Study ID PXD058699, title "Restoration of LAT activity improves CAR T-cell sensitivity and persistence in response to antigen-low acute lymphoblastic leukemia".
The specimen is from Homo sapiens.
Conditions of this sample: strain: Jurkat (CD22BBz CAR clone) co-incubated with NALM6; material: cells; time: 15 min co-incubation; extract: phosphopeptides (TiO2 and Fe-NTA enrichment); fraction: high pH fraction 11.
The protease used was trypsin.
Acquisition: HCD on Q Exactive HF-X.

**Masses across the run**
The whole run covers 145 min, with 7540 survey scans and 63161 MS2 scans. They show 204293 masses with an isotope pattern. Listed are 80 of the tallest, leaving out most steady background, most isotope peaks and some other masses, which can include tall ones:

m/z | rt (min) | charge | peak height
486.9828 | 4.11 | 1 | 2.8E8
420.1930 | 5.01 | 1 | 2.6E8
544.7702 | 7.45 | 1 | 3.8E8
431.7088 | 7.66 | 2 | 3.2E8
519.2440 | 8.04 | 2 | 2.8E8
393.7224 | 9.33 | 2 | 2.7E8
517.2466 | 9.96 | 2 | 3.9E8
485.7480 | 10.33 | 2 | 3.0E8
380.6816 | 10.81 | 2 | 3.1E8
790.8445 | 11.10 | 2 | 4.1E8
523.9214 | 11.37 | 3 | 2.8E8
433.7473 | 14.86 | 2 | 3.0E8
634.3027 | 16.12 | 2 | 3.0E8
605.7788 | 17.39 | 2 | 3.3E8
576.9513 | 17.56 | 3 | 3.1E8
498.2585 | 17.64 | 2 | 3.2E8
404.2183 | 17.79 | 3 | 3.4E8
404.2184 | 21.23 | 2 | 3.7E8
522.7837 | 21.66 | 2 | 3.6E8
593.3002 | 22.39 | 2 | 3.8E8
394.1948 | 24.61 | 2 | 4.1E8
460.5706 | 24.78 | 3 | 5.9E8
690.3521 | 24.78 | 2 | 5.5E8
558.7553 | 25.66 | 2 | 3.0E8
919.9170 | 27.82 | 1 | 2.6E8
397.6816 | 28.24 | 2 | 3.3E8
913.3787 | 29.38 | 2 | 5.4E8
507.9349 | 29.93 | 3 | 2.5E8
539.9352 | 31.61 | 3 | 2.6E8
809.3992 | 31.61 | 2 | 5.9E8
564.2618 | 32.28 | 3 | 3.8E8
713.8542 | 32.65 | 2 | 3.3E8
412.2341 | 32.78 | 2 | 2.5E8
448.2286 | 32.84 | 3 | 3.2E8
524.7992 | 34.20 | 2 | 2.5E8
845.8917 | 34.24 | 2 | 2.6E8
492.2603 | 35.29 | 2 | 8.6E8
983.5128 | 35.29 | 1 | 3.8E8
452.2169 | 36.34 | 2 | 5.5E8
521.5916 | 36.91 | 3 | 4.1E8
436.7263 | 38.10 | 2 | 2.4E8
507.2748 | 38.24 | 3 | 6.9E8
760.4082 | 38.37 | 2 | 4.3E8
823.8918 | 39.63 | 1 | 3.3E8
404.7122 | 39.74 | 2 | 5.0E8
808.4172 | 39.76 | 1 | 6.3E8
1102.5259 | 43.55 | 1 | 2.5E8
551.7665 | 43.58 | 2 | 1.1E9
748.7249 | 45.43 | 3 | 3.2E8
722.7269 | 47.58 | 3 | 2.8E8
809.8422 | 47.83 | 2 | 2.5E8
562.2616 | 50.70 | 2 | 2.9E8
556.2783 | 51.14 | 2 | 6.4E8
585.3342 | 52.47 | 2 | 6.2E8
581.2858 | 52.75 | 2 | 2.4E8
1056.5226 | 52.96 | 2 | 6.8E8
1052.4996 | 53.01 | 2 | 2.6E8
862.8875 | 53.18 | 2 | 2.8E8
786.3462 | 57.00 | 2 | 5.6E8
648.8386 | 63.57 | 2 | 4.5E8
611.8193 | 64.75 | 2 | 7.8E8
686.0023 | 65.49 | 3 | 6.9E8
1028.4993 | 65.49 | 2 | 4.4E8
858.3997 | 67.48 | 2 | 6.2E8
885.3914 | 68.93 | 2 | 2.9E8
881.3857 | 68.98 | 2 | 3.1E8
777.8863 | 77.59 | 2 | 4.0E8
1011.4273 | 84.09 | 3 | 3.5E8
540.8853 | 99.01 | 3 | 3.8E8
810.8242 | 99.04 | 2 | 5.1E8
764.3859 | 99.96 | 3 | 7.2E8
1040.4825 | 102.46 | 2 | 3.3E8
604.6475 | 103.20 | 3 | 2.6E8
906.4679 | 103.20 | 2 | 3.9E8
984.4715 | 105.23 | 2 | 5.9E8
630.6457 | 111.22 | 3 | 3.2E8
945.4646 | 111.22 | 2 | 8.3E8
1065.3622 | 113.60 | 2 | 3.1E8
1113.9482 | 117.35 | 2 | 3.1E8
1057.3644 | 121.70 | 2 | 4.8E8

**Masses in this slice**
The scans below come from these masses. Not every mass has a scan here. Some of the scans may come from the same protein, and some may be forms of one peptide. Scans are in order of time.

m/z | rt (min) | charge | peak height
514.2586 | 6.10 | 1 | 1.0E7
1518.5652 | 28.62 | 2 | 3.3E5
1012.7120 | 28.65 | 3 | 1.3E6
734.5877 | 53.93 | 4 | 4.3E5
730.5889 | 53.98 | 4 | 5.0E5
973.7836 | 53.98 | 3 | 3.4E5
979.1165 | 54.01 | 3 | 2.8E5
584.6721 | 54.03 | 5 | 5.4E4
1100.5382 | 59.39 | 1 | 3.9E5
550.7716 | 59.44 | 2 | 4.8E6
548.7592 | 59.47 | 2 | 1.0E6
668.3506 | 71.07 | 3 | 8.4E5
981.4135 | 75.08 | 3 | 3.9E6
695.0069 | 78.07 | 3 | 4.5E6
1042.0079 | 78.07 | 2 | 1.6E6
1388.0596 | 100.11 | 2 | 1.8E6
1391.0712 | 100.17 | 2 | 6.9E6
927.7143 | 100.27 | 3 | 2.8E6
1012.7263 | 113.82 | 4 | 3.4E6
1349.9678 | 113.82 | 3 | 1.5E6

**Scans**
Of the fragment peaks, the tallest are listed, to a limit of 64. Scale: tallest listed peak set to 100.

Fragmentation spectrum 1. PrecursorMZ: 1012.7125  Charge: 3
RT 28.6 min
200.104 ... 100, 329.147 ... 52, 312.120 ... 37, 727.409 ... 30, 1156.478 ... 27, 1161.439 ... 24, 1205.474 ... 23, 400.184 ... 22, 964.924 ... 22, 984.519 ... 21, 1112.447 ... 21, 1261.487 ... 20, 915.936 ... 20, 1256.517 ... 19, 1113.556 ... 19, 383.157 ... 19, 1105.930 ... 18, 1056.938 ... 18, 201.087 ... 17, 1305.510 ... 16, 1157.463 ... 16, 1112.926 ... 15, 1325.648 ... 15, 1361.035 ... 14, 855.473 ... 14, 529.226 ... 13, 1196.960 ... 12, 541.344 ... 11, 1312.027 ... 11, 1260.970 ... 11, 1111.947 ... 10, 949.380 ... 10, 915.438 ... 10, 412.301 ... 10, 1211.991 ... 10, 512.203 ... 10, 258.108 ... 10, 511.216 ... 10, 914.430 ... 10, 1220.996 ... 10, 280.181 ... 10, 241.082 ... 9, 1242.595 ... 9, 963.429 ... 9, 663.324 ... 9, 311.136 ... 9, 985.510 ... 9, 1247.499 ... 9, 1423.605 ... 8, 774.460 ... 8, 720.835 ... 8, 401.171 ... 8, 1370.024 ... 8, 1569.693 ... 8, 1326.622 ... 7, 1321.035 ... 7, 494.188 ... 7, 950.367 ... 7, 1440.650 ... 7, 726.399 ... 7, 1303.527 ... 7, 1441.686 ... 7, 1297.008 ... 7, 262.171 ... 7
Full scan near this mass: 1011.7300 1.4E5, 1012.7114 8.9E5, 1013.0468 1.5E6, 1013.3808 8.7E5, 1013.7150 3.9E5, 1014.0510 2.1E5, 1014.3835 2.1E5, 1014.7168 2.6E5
Proposed sequence: AQEAEAQS[Phospho]EDDDEDT[Phospho]EEEQGEEK[Label:2H(4)]EK[Label:2H(4)]
Est. probability: 99%
Protein: Nucleolar MIF4G domain-containing protein 1 (NOM1, Q5C9Z4)
Peak annotations: b2 = 200.104, int EA = 201.087, int QE = 258.108, y2-18 = 262.171, y2 = 280.181, b3-18 = 311.136, b3-17 = 312.120, b3 = 329.147, b4-17 = 383.157, b4 = 400.184, int EAEA = 401.171, y3 = 412.301, b5-18 = 511.216, b5-17 = 512.203, b5 = 529.226, y4 = 541.344, y11-98^2 = 663.324, y12-98^2 = 720.835, y6 = 727.409, y7 = 855.473, y15^2 = 949.380, y8 = 984.519, y9 = 1113.556, y20-98^2 = 1205.474, y10 = 1242.595, y22-98^2 = 1305.510, y11-98 = 1325.648, y23-98^2 = 1370.024, y11 = 1423.605, y12-98 = 1440.650, y13-98 = 1569.693

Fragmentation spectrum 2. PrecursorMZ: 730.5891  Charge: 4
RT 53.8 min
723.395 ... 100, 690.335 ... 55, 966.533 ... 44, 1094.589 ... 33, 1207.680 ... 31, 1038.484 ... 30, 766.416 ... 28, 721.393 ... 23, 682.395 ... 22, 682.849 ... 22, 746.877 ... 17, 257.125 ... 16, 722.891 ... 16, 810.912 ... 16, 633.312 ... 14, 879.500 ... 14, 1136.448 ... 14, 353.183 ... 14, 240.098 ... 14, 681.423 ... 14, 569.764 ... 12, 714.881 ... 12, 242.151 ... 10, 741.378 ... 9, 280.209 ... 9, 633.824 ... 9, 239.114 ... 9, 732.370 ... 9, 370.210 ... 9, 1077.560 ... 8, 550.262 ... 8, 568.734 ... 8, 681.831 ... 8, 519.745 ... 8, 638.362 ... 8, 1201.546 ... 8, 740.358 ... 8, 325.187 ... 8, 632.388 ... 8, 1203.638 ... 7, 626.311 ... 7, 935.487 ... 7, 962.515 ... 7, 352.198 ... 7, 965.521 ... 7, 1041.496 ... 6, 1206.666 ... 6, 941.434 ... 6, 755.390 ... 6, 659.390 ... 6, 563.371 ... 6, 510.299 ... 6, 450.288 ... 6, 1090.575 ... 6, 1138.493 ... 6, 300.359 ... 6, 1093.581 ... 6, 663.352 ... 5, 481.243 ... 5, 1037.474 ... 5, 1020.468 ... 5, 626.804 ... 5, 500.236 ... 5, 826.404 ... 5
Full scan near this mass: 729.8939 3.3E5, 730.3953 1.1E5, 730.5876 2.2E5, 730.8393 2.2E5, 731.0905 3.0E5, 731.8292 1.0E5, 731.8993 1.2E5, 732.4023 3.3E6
Proposed sequence: AGIPQHHPPMAQNLQYPDDS[Phospho]DDEK[Label:2H(4)]K[Label:2H(4)]
Est. probability: 90%
Protein: Nectin-1 (NECTIN1, Q15223)
Peak annotations: b3 = 242.151, int PQHH = 500.236, y4-17 = 510.299, y9-98^2 = 519.745, y9^2 = 568.734, b12^2 = 633.312, b13-17^2 = 681.831, b13^2 = 690.335, b7 = 741.378, b14^2 = 746.877, b15^2 = 810.912, y7-98 = 826.404, b9 = 935.487, y8-98 = 941.434, y9-98 = 1038.484, y9 = 1136.448, y10-98 = 1201.546

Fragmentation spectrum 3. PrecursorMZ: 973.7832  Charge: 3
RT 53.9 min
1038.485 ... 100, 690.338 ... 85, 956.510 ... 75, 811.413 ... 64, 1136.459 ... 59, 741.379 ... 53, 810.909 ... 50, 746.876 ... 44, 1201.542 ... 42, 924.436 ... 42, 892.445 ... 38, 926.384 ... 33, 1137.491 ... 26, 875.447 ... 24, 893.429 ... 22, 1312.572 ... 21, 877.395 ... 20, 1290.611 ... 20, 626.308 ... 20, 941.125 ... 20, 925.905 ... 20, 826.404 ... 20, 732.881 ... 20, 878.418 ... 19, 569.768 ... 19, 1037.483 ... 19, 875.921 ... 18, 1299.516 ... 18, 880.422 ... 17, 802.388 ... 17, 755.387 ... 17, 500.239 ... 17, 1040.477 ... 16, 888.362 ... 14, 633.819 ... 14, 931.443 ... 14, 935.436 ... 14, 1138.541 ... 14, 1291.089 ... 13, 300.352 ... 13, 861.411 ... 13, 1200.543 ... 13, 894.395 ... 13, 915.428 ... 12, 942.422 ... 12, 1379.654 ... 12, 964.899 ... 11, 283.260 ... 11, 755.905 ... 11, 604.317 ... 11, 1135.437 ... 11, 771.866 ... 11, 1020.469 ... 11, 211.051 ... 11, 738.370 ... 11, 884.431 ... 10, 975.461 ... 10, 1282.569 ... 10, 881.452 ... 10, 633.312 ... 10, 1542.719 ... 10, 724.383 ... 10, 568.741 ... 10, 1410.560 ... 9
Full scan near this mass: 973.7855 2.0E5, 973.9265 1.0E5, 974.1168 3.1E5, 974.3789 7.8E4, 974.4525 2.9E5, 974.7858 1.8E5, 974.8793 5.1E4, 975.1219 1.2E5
The same neutral mass as scan 2, at another charge and at about the same time. Shared peaks include that scan's b7, b12^2, b13^2, b14^2, b15^2, y9 and y9^2.
Proposed sequence: AGIPQHHPPMAQNLQYPDDS[Phospho]DDEK[Label:2H(4)]K[Label:2H(4)]
Est. probability: 99%
Protein: Nectin-1 (NECTIN1, Q15223)
Peak annotations: y2 = 283.260, int PQHH = 500.239, y9^2 = 568.741, b6 = 604.317, b12^2 = 633.312, b12^2 M+1 = 633.819, b13^2 = 690.338, b14-17^2 = 738.370, b7 = 741.379, b14^2 = 746.876, b15-17^2 = 802.388, b15^2 = 810.909, b15^2 M+1 = 811.413, y7-98 = 826.404, y15-98^2 = 878.418, b16^2 = 892.445, prec-98^3 = 941.125, y9-98 = 1038.485, y9 = 1136.459, y10-98 = 1201.542, y21-17^2 = 1282.569, y22-98^2 = 1290.611, y21^2 = 1291.089, y10 = 1299.516, b13 = 1379.654, y11-17 = 1410.560

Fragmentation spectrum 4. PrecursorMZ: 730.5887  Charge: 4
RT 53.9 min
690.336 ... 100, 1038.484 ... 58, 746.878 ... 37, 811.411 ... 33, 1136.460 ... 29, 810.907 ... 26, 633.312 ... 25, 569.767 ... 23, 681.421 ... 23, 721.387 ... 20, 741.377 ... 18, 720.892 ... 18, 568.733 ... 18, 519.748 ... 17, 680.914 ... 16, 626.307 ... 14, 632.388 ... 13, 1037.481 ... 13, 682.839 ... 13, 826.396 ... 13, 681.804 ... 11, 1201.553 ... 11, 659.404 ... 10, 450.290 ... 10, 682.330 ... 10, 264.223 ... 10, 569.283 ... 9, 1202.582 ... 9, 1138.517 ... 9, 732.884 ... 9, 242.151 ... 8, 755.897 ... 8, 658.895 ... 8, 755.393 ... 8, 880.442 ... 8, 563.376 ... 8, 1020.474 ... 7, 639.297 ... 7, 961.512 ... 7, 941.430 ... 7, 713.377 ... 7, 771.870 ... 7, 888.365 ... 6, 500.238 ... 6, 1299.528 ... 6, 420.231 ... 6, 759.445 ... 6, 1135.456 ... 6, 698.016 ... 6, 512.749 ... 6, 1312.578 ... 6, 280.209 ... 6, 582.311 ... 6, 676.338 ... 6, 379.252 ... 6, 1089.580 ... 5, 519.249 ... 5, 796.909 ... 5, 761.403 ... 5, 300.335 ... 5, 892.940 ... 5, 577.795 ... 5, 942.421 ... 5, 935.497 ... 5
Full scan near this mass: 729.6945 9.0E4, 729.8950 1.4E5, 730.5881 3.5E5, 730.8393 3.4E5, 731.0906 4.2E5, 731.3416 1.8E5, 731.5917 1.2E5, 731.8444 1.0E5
Same precursor as scan 2 and at about the same time. Shared peaks include scan 2's b7, b9, b12^2, b13^2, b14^2, b15^2, y9 and y9^2.
Proposed sequence: AGIPQHHPPMAQNLQYPDDS[Phospho]DDEK[Label:2H(4)]K[Label:2H(4)]
Est. probability: 90%
Protein: Nectin-1 (NECTIN1, Q15223)
Peak annotations: b3 = 242.151, int PQHH = 500.238, y9-98^2 = 519.748, y9^2 = 568.733, b11^2 = 569.283, b12^2 = 633.312, int PPMAQN = 639.297, b13^2 = 690.336, b7 = 741.377, b14^2 = 746.878, b15^2 = 810.907, b15^2 M+1 = 811.411, y7-98 = 826.396, b9 = 935.497, y8-98 = 941.430, y9-98 = 1038.484, y9 = 1136.460, y10-98 = 1201.553, y10 = 1299.528

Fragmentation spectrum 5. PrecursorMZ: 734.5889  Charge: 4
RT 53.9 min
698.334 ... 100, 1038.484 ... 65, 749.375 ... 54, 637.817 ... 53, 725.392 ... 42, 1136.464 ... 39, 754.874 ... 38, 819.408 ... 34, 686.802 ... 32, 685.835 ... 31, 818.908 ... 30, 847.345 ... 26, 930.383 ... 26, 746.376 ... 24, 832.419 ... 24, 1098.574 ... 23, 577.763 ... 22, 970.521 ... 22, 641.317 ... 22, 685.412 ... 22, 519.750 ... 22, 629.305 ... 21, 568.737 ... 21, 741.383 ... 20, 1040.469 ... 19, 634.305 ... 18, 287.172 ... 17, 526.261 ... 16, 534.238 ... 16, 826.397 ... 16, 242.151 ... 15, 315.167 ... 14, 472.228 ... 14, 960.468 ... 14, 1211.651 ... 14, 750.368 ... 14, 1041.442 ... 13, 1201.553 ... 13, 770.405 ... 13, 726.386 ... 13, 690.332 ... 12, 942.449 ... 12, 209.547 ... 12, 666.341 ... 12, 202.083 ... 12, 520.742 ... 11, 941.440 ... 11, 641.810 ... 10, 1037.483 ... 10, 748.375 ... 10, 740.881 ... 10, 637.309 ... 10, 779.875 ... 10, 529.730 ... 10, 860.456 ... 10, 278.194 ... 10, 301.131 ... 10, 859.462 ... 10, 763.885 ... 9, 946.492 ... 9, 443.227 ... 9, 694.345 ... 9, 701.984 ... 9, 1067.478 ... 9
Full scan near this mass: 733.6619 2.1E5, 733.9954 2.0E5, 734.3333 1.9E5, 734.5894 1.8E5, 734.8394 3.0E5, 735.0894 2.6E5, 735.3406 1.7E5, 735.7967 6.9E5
Relative to scan 3, the neutral mass is about 16.00 Da heavier. Shared peaks include scan 3's b7, y9 and y9^2. Moved by the same mass, divided by the ion's charge: scan 3's b12^2 to 641.317, b13^2 to 698.334, b14^2 to 754.874, b15^2 to 818.908.
Proposed sequence: AGIPQHHPPM[Oxidation]AQNLQYPDDS[Phospho]DDEK[Label:2H(4)]K[Label:2H(4)]
Est. probability: 90%
Protein: Nectin-1 (NECTIN1, Q15223)
Peak annotations: b3 = 242.151, y9-98^2 = 519.750, y9^2 = 568.737, b12^2 = 641.317, int PQHHPP = 694.345, b13^2 = 698.334, b7 = 741.383, b14^2 = 754.874, b15^2 = 818.908, b15^2 M+1 = 819.408, y8-98 = 941.440, y8-98 M+1 = 942.449, y9-98 = 1038.484, y9 = 1136.464, y10-98 = 1201.553

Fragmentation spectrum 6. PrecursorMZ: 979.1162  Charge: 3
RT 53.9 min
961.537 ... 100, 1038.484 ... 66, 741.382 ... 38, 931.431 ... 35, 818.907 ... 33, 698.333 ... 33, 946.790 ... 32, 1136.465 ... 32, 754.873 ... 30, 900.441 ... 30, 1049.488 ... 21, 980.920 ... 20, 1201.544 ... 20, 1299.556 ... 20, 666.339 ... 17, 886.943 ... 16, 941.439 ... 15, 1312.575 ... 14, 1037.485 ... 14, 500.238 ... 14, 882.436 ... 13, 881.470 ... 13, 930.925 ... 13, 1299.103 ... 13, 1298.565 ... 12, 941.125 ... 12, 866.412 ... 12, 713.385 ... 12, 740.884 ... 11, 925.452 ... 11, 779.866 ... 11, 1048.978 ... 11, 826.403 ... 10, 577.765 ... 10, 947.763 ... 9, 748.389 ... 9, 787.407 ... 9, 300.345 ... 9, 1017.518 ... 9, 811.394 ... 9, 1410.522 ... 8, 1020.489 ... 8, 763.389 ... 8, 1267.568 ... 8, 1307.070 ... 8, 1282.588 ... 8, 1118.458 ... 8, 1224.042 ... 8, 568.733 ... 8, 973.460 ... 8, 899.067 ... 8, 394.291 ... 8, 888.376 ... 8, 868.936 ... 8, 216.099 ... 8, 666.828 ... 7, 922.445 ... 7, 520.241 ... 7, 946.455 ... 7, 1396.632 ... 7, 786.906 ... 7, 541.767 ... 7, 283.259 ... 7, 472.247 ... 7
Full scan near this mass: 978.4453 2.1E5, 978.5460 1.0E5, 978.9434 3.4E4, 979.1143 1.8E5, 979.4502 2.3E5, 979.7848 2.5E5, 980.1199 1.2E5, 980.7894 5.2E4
The same neutral mass as scan 5, in a different charge state and at about the same time. Shared peaks include that scan's b7, b13^2, b14^2, b15^2, y9 and y9^2.
Proposed sequence: AGIPQHHPPM[Oxidation]AQNLQYPDDS[Phospho]DDEK[Label:2H(4)]K[Label:2H(4)]
Est. probability: 90%
Protein: Nectin-1 (NECTIN1, Q15223)
Peak annotations: y2 = 283.259, y3-18 = 394.291, int PQHH = 500.238, b10^2 = 541.767, y9^2 = 568.733, b13^2 = 698.333, a7 = 713.385, b7 = 741.382, b14^2 = 754.873, b15^2 = 818.907, y7-98 = 826.403, b16^2 = 900.441, y8-98 = 941.439, prec-98^3 = 946.455, y9-98 = 1038.484, y18-98^2 = 1048.978, y18-98^2 M+1 = 1049.488, y9-18 = 1118.458, y9 = 1136.465, y10-98 = 1201.544

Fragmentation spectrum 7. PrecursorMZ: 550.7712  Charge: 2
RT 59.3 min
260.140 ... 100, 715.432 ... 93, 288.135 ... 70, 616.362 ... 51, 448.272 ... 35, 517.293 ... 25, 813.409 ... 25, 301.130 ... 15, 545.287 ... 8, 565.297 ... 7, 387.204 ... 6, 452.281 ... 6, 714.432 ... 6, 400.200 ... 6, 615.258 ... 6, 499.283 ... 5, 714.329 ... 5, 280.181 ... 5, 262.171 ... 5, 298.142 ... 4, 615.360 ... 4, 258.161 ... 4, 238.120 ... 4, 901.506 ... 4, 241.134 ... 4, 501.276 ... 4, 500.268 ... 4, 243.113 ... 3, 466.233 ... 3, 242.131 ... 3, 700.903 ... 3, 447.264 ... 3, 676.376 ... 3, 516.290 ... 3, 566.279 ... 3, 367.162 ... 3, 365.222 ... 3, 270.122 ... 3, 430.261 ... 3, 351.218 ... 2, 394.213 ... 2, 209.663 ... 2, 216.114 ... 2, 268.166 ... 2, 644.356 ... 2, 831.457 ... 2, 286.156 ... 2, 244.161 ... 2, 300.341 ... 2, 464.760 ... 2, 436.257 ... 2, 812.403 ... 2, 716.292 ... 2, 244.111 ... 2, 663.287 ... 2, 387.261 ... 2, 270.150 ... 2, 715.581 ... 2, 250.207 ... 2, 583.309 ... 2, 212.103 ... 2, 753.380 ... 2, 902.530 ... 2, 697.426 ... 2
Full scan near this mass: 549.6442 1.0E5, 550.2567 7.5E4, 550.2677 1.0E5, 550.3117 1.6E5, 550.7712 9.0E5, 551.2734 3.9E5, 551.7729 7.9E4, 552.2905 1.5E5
Proposed sequence: TWVVS[Phospho]PAEK[Label:2H(4)]
Est. probability: 99%
Protein: Epidermal growth factor receptor substrate 15 (EPS15, P42566)
Peak annotations: int WV-28 = 258.161, a2 = 260.140, y2-18 = 262.171, b2-18 = 270.122, y2 = 280.181, int WV = 286.156, b2 = 288.135, int PAE = 298.142, y3 = 351.218, b3 = 387.204, y4-18 = 430.261, y4 = 448.272, y5-98 = 517.293, y6-98 = 616.362, y7-98 = 715.432, y7 = 813.409, y8-98 = 901.506

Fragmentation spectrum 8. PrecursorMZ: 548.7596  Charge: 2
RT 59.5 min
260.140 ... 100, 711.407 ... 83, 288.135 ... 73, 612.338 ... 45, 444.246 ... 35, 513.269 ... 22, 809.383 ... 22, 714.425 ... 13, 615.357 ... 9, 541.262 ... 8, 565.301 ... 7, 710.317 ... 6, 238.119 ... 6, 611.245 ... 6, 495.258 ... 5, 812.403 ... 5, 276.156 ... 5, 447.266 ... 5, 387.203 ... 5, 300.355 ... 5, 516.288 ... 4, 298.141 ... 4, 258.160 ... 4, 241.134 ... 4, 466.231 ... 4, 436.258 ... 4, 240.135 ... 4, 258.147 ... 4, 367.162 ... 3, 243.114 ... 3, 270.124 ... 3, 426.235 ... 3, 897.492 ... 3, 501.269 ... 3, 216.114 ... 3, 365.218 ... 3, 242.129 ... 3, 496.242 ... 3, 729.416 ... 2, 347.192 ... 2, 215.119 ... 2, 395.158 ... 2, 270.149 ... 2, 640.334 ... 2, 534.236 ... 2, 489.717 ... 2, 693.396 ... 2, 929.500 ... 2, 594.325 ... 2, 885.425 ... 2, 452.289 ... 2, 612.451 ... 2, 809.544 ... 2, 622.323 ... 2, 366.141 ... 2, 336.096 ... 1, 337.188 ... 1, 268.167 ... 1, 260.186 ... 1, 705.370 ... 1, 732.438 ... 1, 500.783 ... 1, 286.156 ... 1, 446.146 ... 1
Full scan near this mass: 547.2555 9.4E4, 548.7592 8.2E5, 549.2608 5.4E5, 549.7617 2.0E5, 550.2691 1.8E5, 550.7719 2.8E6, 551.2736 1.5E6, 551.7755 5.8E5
Relative to scan 7, this peptide measures about 4.02 Da lighter. Recurring here: that scan's b2 and b3. Moved by the same mass: scan 7's y2 to 276.156, y3 to 347.192, y4 to 444.246, y7 to 809.383.
Proposed sequence: TWVVS[Phospho]PAEK
Est. probability: 99%
Protein: Epidermal growth factor receptor substrate 15 (EPS15, P42566)
Peak annotations: y2-18 = 258.147, int WV-28 = 258.160, a2 = 260.140, b2-18 = 270.124, y2 = 276.156, int WV = 286.156, b2 = 288.135, int PAE = 298.141, int S[Phospho]PA = 336.096, y3 = 347.192, int VVS[Phospho] = 366.141, b3 = 387.203, y4-18 = 426.235, y4 = 444.246, y8-17^2 = 489.717, y5-98 = 513.269, y5 = 611.245, y6-98 = 612.338, y6 = 710.317, y7-98 = 711.407, y7 = 809.383, y8-98 = 897.492

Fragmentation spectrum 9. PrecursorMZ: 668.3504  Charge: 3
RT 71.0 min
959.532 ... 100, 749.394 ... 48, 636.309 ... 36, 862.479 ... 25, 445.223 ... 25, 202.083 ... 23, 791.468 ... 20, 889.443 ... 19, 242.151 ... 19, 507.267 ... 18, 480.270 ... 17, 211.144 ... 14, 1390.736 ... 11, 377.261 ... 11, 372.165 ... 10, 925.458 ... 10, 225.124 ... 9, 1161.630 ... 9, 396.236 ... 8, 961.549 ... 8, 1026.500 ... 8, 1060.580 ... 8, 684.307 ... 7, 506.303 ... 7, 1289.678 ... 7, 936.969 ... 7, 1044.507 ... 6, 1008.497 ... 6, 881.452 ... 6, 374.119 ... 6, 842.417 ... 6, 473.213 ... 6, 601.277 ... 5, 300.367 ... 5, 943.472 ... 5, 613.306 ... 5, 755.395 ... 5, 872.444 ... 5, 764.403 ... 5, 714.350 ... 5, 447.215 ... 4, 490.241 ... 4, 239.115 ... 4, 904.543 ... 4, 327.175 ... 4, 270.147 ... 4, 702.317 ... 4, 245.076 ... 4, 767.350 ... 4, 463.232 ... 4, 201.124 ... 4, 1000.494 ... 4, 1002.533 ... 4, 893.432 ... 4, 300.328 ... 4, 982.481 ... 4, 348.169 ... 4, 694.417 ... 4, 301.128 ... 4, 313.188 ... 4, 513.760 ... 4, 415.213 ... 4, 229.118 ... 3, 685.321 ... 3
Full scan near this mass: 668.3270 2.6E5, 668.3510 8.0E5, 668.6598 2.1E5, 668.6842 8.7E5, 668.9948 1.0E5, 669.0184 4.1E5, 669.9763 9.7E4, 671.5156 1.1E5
Proposed sequence: LQAYHTQTTPLIEYYR[Label:13C(6)]
Est. probability: 99%
Protein: Adenylate kinase 2, mitochondrial (AK2, P54819)
Peak annotations: int PL = 211.144, b2-17 = 225.124, int HT = 239.115, b2 = 242.151, int YH = 301.128, b3 = 313.188, y2-17 = 327.175, int AYH = 372.165, b8-18^2 = 463.232, int AYHT = 473.213, y7^2 = 480.270, y3-17 = 490.241, y3 = 507.267, b9-18^2 = 513.760, b5 = 613.306, y4 = 636.309, y5 = 749.394, y12-18^2 = 755.395, y12^2 = 764.403, b7 = 842.417, y6 = 862.479, y14-18^2 = 872.444, y14^2 = 881.452, b8-18 = 925.458, y15-17^2 = 936.969, b8 = 943.472, y7 = 959.532, b9-18 = 1026.500, b9 = 1044.507, y8 = 1060.580, y9 = 1161.630, y10 = 1289.678, y11 = 1390.736

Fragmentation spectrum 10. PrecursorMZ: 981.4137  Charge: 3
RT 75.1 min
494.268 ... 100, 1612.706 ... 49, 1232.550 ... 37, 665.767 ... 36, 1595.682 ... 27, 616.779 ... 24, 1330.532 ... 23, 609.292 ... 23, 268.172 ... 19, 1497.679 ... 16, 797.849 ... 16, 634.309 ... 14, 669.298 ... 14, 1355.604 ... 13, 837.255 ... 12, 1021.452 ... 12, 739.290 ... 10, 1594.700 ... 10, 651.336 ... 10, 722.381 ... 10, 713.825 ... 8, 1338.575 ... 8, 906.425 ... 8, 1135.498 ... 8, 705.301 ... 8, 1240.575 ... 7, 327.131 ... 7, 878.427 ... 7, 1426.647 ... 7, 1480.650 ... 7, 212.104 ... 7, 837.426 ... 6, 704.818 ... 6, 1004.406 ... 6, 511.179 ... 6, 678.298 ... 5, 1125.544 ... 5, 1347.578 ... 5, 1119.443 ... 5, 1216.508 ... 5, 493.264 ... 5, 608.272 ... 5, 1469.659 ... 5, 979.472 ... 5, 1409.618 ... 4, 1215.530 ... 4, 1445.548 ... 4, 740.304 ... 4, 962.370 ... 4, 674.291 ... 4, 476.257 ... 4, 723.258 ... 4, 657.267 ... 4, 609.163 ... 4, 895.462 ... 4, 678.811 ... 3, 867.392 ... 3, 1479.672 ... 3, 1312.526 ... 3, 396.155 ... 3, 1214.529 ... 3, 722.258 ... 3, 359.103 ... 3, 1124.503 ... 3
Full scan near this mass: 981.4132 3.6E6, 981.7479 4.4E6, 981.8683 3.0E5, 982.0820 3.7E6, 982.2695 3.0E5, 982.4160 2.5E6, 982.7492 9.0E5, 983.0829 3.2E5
Proposed sequence: QSC[Carbamidomethyl]LR[Label:13C(6)]PFTEDDAADPNDS[Phospho]DIDPESR[Label:13C(6)]
Est. probability: 99%
Protein: Phospholipid-transporting ATPase ABCA1 (ABCA1, O95477)
Peak annotations: int PN = 212.104, y2 = 268.172, int DPN = 327.131, b3-17 = 359.103, y4-18 = 476.257, y4 = 494.268, y5 = 609.292, y11-98^2 = 616.779, b5-17 = 634.309, b5 = 651.336, y11^2 = 665.767, b11-18^2 = 669.298, y12-98^2 = 674.291, b11^2 = 678.298, b12-18^2 = 704.818, b12^2 = 713.825, y6 = 722.381, b14-18^2 = 797.849, b7-17 = 878.427, b7 = 895.462, y8-98 = 906.425, b8-17 = 979.472, y8 = 1004.406, y9-98 = 1021.452, y9 = 1119.443, b9 = 1125.544, y10-98 = 1135.498, y11-98 = 1232.550, b10 = 1240.575, y11-18 = 1312.526, y11 = 1330.532, b11-17 = 1338.575, y12-98 = 1347.578, b11 = 1355.604, b12-17 = 1409.618, b12 = 1426.647, y12 = 1445.548, b13-18 = 1479.672, b13-17 = 1480.650, b13 = 1497.679, b14-18 = 1594.700, b14-17 = 1595.682, b14 = 1612.706

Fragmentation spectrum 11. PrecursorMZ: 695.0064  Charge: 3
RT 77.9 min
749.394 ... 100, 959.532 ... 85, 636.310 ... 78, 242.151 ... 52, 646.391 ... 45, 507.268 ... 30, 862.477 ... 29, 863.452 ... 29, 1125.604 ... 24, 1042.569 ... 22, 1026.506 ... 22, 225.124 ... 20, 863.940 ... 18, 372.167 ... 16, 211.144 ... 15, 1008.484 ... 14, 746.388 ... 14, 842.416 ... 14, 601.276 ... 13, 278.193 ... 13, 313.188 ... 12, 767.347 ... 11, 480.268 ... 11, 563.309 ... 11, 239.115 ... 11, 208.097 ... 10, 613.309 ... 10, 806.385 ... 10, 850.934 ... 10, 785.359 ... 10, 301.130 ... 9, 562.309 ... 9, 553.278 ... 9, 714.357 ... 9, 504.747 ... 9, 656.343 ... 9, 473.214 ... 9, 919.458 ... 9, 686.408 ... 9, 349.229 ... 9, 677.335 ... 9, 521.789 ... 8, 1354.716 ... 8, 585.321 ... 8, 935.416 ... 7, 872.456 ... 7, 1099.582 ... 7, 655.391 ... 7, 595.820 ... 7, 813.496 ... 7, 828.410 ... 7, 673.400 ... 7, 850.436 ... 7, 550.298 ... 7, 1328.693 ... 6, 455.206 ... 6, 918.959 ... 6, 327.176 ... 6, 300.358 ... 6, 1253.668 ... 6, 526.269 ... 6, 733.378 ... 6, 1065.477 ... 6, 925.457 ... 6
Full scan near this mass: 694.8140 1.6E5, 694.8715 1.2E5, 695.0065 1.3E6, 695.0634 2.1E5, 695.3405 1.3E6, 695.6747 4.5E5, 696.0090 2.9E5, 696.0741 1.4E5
Compared with scan 9, this peptide measures about 79.97 Da heavier. The peaks in common include scan 9's b5, b7, y3, y4, y5, y6, y7 and y7^2.
Proposed sequence: LQAYHTQTT[Phospho]PLIEYYR[Label:13C(6)]
Est. probability: 95%
Protein: Adenylate kinase 2, mitochondrial (AK2, P54819)
Peak annotations: int PL = 211.144, b2-17 = 225.124, int HT = 239.115, b2 = 242.151, int YH = 301.130, b3 = 313.188, y2-17 = 327.176, int AYH = 372.167, int AYHT = 473.214, y7^2 = 480.268, y3 = 507.268, y8-98^2 = 521.789, b5 = 613.309, y4 = 636.310, b6 = 714.357, y5 = 749.394, b7 = 842.416, y6 = 862.477, b8-18 = 925.457, y7 = 959.532, b9-98 = 1026.506, y8-98 = 1042.569

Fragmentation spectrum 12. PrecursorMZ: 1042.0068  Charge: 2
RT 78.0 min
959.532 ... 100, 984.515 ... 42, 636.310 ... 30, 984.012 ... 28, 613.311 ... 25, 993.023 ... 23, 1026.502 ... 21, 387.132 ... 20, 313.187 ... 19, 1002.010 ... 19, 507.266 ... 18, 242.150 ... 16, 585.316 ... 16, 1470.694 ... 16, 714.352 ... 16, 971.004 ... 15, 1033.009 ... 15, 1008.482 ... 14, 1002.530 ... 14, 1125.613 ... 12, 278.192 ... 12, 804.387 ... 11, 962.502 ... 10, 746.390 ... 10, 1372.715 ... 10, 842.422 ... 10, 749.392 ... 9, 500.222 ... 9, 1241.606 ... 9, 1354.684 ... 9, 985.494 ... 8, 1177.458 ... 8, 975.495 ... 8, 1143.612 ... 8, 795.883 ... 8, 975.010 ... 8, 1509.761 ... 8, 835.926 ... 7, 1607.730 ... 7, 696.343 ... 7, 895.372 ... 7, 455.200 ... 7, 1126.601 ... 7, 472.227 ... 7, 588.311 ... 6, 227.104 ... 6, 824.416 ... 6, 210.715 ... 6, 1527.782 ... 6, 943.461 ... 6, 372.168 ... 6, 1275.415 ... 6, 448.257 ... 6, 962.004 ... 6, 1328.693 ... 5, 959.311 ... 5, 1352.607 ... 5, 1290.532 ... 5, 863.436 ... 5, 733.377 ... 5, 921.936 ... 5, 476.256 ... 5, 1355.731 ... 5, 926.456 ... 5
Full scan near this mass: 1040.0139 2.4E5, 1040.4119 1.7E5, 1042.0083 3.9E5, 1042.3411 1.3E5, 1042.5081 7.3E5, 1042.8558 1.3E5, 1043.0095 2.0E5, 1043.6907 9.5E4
The same neutral mass as scan 11, in a different charge state and at about the same time. Recurring here: scan 11's b3, b5, b6, b7, y3, y4, y5 and y7.
Proposed sequence: LQAYHTQTT[Phospho]PLIEYYR[Label:13C(6)]
Est. probability: 98%
Protein: Adenylate kinase 2, mitochondrial (AK2, P54819)
Peak annotations: b2 = 242.150, b3 = 313.187, int AYH = 372.168, a4 = 448.257, b8^2 = 472.227, b4 = 476.256, int QAYH = 500.222, y3 = 507.266, a5 = 585.316, b5 = 613.311, y4 = 636.310, b6-18 = 696.343, b6 = 714.352, y5 = 749.392, y12-17^2 = 795.883, y12^2 = 804.387, b7-18 = 824.416, b7 = 842.422, b8 = 943.461, y7 = 959.532, prec-98^2 = 993.023, b9-98 = 1026.502, prec-18^2 = 1033.009, y9-98 = 1143.612, y9 = 1241.606, y10-17 = 1352.607, y11-98 = 1372.715, y11 = 1470.694, y12-98 = 1509.761, y12 = 1607.730

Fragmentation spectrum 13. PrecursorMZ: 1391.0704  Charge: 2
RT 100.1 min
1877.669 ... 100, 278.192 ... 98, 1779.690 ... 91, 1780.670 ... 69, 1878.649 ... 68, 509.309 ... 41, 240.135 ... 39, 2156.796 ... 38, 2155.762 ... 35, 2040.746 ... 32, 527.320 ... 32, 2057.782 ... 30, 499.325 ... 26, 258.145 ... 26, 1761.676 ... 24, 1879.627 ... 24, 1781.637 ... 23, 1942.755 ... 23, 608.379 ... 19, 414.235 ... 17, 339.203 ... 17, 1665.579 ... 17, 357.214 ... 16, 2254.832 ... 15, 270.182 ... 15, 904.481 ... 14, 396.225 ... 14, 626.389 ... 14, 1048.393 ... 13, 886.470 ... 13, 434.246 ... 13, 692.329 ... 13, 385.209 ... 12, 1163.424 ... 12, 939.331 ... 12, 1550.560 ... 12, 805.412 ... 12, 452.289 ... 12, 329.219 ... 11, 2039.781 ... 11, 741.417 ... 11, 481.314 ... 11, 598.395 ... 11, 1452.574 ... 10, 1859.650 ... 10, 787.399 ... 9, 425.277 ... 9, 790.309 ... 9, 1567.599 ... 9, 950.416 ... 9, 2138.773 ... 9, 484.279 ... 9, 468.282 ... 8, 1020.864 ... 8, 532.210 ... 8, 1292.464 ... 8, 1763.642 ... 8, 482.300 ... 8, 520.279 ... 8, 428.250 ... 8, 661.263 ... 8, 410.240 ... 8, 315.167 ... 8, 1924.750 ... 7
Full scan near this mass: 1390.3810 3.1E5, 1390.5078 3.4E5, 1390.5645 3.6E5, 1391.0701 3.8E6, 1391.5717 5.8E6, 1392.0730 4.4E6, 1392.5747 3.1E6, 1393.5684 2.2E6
Proposed sequence: GSLVGLVDYPDDEEEDEEEESS[Phospho]PR[Label:13C(6)]
Est. probability: 95%
Protein: Serine/threonine-protein phosphatase 4 regulatory subunit 3B (PPP4R3B, Q5MIZ7)
Peak annotations: b3-18 = 240.135, b3 = 258.145, int LVG = 270.182, y2 = 278.192, a4 = 329.219, b4-18 = 339.203, b4 = 357.214, int GLVD = 385.209, b5-18 = 396.225, b5 = 414.235, y4-98 = 434.246, a6 = 499.325, b6-18 = 509.309, b6 = 527.320, a7 = 598.395, b7-18 = 608.379, b7 = 626.389, y5 = 661.263, y6-98 = 692.329, b8 = 741.417, y6 = 790.309, b9-18 = 886.470, b9 = 904.481, y15^2 = 939.331, y8-98 = 950.416, y16^2 = 1020.864, y8 = 1048.393, y9 = 1163.424, y10 = 1292.464, y12-98 = 1452.574, y12 = 1550.560, y13-98 = 1567.599, y13 = 1665.579, y15-98 = 1779.690, y15-18 = 1859.650, y15 = 1877.669, y16-98 = 1942.755, y17-98 = 2057.782, y17 = 2155.762, y18 = 2254.832

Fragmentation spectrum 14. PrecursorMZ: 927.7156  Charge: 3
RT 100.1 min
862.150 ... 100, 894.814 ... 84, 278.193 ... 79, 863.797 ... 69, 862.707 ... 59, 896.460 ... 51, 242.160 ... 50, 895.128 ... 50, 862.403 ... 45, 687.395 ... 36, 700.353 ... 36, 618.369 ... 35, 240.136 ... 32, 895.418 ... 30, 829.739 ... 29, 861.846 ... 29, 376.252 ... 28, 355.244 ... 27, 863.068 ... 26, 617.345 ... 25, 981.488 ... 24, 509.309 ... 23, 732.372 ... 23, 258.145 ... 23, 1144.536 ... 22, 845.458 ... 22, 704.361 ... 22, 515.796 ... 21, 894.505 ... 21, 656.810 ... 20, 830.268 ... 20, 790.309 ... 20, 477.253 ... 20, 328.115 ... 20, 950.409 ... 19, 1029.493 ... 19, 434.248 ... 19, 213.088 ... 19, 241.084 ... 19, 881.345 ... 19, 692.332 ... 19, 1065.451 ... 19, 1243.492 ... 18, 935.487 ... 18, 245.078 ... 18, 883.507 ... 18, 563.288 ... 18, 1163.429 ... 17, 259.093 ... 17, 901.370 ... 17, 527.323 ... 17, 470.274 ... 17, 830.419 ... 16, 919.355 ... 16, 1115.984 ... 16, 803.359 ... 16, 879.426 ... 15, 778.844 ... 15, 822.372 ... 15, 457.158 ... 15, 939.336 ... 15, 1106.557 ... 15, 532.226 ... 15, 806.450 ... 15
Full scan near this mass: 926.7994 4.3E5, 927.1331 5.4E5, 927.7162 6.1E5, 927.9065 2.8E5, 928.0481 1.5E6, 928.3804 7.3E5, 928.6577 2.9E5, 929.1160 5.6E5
Same neutral mass as scan 13, at another charge and at about the same time. The peaks in common include scan 13's b3, b6, y2, y6, y9 and y15^2.
Proposed sequence: GSLVGLVDYPDDEEEDEEEESS[Phospho]PR[Label:13C(6)]
Est. probability: 75%
Next best: GSLVGLVDYPDDEEEDEEEES[Phospho]SPR[Label:13C(6)] (prob. 15%)
Protein: Serine/threonine-protein phosphatase 4 regulatory subunit 3B (PPP4R3B, Q5MIZ7)
Peak annotations, assuming the first: b3-18 = 240.136, b3 = 258.145, y2 = 278.193, int PDD = 328.115, y4-98 = 434.248, int PDDE = 457.158, b6-18 = 509.309, b6 = 527.323, y4 = 532.226, y5-98 = 563.288, y6-98 = 692.332, y6 = 790.309, y7 = 919.355, y15^2 = 939.336, y8-98 = 950.409, y9-98 = 1065.451, y9 = 1163.429

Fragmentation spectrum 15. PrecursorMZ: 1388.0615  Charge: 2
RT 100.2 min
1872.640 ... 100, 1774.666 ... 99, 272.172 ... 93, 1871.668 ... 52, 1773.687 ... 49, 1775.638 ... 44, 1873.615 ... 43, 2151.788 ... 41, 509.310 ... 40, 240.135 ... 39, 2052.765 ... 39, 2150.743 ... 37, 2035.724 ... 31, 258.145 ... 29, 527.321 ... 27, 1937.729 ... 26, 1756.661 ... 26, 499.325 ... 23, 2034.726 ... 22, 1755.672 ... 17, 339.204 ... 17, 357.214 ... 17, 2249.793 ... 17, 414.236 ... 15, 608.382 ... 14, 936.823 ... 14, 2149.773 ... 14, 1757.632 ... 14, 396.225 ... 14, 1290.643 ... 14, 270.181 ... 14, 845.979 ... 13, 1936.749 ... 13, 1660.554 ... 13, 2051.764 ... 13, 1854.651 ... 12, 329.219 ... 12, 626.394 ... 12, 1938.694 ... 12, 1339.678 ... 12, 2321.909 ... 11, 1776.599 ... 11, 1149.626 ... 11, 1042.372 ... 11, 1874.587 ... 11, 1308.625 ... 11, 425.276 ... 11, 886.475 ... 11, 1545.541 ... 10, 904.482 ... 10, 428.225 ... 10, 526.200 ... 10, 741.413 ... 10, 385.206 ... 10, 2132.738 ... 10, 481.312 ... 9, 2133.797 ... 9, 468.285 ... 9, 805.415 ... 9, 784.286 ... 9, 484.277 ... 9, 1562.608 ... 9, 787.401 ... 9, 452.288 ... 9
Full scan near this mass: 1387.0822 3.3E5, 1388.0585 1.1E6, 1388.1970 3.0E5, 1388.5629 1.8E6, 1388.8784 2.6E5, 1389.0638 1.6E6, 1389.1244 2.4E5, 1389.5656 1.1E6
Against scan 13, the neutral mass is about 6.02 Da lighter. The peaks in common include that scan's b3, b4, b5, b6, b7, b8 and b9. Moved by the same mass: scan 13's y2 to 272.172, y6 to 784.286, y8 to 1042.372, y15 to 1871.668.
Proposed sequence: GSLVGLVDYPDDEEEDEEEESS[Phospho]PR
Est. probability: 80%
Next best: GSLVGLVDYPDDEEEDEEEES[Phospho]SPR (prob. 5%)
Protein: Serine/threonine-protein phosphatase 4 regulatory subunit 3B (PPP4R3B, Q5MIZ7)
Peak annotations, assuming the first: b3-18 = 240.135, b3 = 258.145, int LVG = 270.181, y2 = 272.172, a4 = 329.219, b4-18 = 339.204, b4 = 357.214, b5-18 = 396.225, b5 = 414.236, y4-98 = 428.225, a6 = 499.325, b6-18 = 509.310, y4 = 526.200, b6 = 527.321, b7-18 = 608.382, b7 = 626.394, b8 = 741.413, y6 = 784.286, b9-18 = 886.475, b9 = 904.482, y8 = 1042.372, y15-98 = 1773.687, y15 = 1871.668, y16-98 = 1936.749, y16 = 2034.726, y16 M+1 = 2035.724, y17-98 = 2051.764, y17-17 = 2132.738

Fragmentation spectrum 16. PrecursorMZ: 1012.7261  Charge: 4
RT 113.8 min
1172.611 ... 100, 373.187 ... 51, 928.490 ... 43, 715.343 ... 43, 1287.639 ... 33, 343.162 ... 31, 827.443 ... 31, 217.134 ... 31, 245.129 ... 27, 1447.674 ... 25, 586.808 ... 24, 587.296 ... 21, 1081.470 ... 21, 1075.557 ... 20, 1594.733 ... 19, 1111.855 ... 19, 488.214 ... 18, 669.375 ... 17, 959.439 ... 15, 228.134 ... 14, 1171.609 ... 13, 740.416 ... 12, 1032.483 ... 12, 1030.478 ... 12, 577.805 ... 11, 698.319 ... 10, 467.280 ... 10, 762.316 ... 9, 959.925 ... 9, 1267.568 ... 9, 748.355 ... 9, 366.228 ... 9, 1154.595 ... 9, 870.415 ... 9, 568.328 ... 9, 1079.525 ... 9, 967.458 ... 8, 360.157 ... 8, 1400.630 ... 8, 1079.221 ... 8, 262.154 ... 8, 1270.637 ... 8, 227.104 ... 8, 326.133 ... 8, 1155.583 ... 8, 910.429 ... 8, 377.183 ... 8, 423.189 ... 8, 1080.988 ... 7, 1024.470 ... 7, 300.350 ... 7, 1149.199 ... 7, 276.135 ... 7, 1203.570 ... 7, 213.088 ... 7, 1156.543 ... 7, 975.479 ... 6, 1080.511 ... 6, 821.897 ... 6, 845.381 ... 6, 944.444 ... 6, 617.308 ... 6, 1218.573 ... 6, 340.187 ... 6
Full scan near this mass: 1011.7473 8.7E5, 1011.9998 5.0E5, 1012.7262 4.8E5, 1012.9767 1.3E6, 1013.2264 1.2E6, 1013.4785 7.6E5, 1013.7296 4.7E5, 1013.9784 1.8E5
Proposed sequence: LNDPFQPFPGNDS[Phospho]PK[Label:2H(4)]EK[Label:2H(4)]DPEIFC[Carbamidomethyl]DPFTSATTTTNK[Label:2H(4)]
Est. probability: 99%
Protein: Epidermal growth factor receptor substrate 15 (EPS15, P42566)
Peak annotations: int DP = 213.088, int PF-28 = 217.134, int PE = 227.104, b2 = 228.134, int PF = 245.129, int FQ = 276.135, b3-17 = 326.133, int PEI = 340.187, b3 = 343.162, int DPF = 360.157, y3 = 366.228, int PFQ = 373.187, b4-17 = 423.189, y4 = 467.280, int DPFQ = 488.214, y5 = 568.328, y11-18^2 = 577.805, y11^2 = 586.808, int PFQPF = 617.308, y6 = 669.375, b6-17 = 698.319, b6 = 715.343, y7 = 740.416, int PEIFC[Carbamidomethyl]D = 762.316, y8 = 827.443, y16-17^2 = 910.429, y9 = 928.490, b24^3 = 959.439, y17^2 = 967.458, y27^3 = 1030.478, y10 = 1075.557, y29^3 = 1111.855, y11-18 = 1154.595, y11-17 = 1155.583, y11 = 1172.611, y31^3 = 1203.570, b21-18^2 = 1218.573, y12 = 1287.639, y13 = 1447.674, y14 = 1594.733

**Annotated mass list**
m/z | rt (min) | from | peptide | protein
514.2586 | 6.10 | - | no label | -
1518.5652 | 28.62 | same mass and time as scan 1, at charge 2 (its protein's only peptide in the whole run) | AQEAEAQS[Phospho]EDDDEDT[Phospho]EEEQGEEK[Label:2H(4)]EK[Label:2H(4)] | NOM1 (rests on one peptide)
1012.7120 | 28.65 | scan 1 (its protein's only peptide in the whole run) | AQEAEAQS[Phospho]EDDDEDT[Phospho]EEEQGEEK[Label:2H(4)]EK[Label:2H(4)] | NOM1 (rests on one peptide)
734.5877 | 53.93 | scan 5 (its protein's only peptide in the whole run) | AGIPQHHPPM[Oxidation]AQNLQYPDDS[Phospho]DDEK[Label:2H(4)]K[Label:2H(4)] | NECTIN1 (rests on one peptide)
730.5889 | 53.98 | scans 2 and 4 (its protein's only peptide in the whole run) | AGIPQHHPPMAQNLQYPDDS[Phospho]DDEK[Label:2H(4)]K[Label:2H(4)] | NECTIN1 (rests on one peptide)
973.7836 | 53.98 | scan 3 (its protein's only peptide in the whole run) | AGIPQHHPPMAQNLQYPDDS[Phospho]DDEK[Label:2H(4)]K[Label:2H(4)] | NECTIN1 (rests on one peptide)
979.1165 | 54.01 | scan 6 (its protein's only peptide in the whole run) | AGIPQHHPPM[Oxidation]AQNLQYPDDS[Phospho]DDEK[Label:2H(4)]K[Label:2H(4)] | NECTIN1 (rests on one peptide)
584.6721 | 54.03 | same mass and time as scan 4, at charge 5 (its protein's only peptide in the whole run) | AGIPQHHPPMAQNLQYPDDS[Phospho]DDEK[Label:2H(4)]K[Label:2H(4)] | NECTIN1 (rests on one peptide)
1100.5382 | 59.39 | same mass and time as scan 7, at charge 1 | TWVVS[Phospho]PAEK[Label:2H(4)] | EPS15
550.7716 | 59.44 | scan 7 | TWVVS[Phospho]PAEK[Label:2H(4)] | EPS15
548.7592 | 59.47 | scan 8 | TWVVS[Phospho]PAEK | EPS15
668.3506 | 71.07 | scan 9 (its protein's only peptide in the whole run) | LQAYHTQTTPLIEYYR[Label:13C(6)] | AK2 (rests on one peptide)
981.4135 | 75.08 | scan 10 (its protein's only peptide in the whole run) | QSC[Carbamidomethyl]LR[Label:13C(6)]PFTEDDAADPNDS[Phospho]DIDPESR[Label:13C(6)] | ABCA1 (rests on one peptide)
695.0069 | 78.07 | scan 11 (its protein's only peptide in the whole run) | LQAYHTQTT[Phospho]PLIEYYR[Label:13C(6)] | AK2 (rests on one peptide)
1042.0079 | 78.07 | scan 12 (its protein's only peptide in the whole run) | LQAYHTQTT[Phospho]PLIEYYR[Label:13C(6)] | AK2 (rests on one peptide)
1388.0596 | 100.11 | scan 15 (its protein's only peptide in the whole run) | GSLVGLVDYPDDEEEDEEEESS[Phospho]PR (site uncertain) | PPP4R3B (rests on one peptide)
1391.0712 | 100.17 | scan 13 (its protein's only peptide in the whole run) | GSLVGLVDYPDDEEEDEEEESS[Phospho]PR[Label:13C(6)] | PPP4R3B (rests on one peptide)
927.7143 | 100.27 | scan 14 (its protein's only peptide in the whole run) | GSLVGLVDYPDDEEEDEEEESS[Phospho]PR[Label:13C(6)] (site uncertain) | PPP4R3B (rests on one peptide)
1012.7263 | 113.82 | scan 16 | LNDPFQPFPGNDS[Phospho]PK[Label:2H(4)]EK[Label:2H(4)]DPEIFC[Carbamidomethyl]DPFTSATTTTNK[Label:2H(4)] | EPS15
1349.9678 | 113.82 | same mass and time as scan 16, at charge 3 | LNDPFQPFPGNDS[Phospho]PK[Label:2H(4)]EK[Label:2H(4)]DPEIFC[Carbamidomethyl]DPFTSATTTTNK[Label:2H(4)] | EPS15

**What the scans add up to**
- Scans 7, 8 and 16: 2 peptides of Epidermal growth factor receptor substrate 15 (EPS15, P42566). These scans cover residues 217-225 and 802-836 of its 896 residues.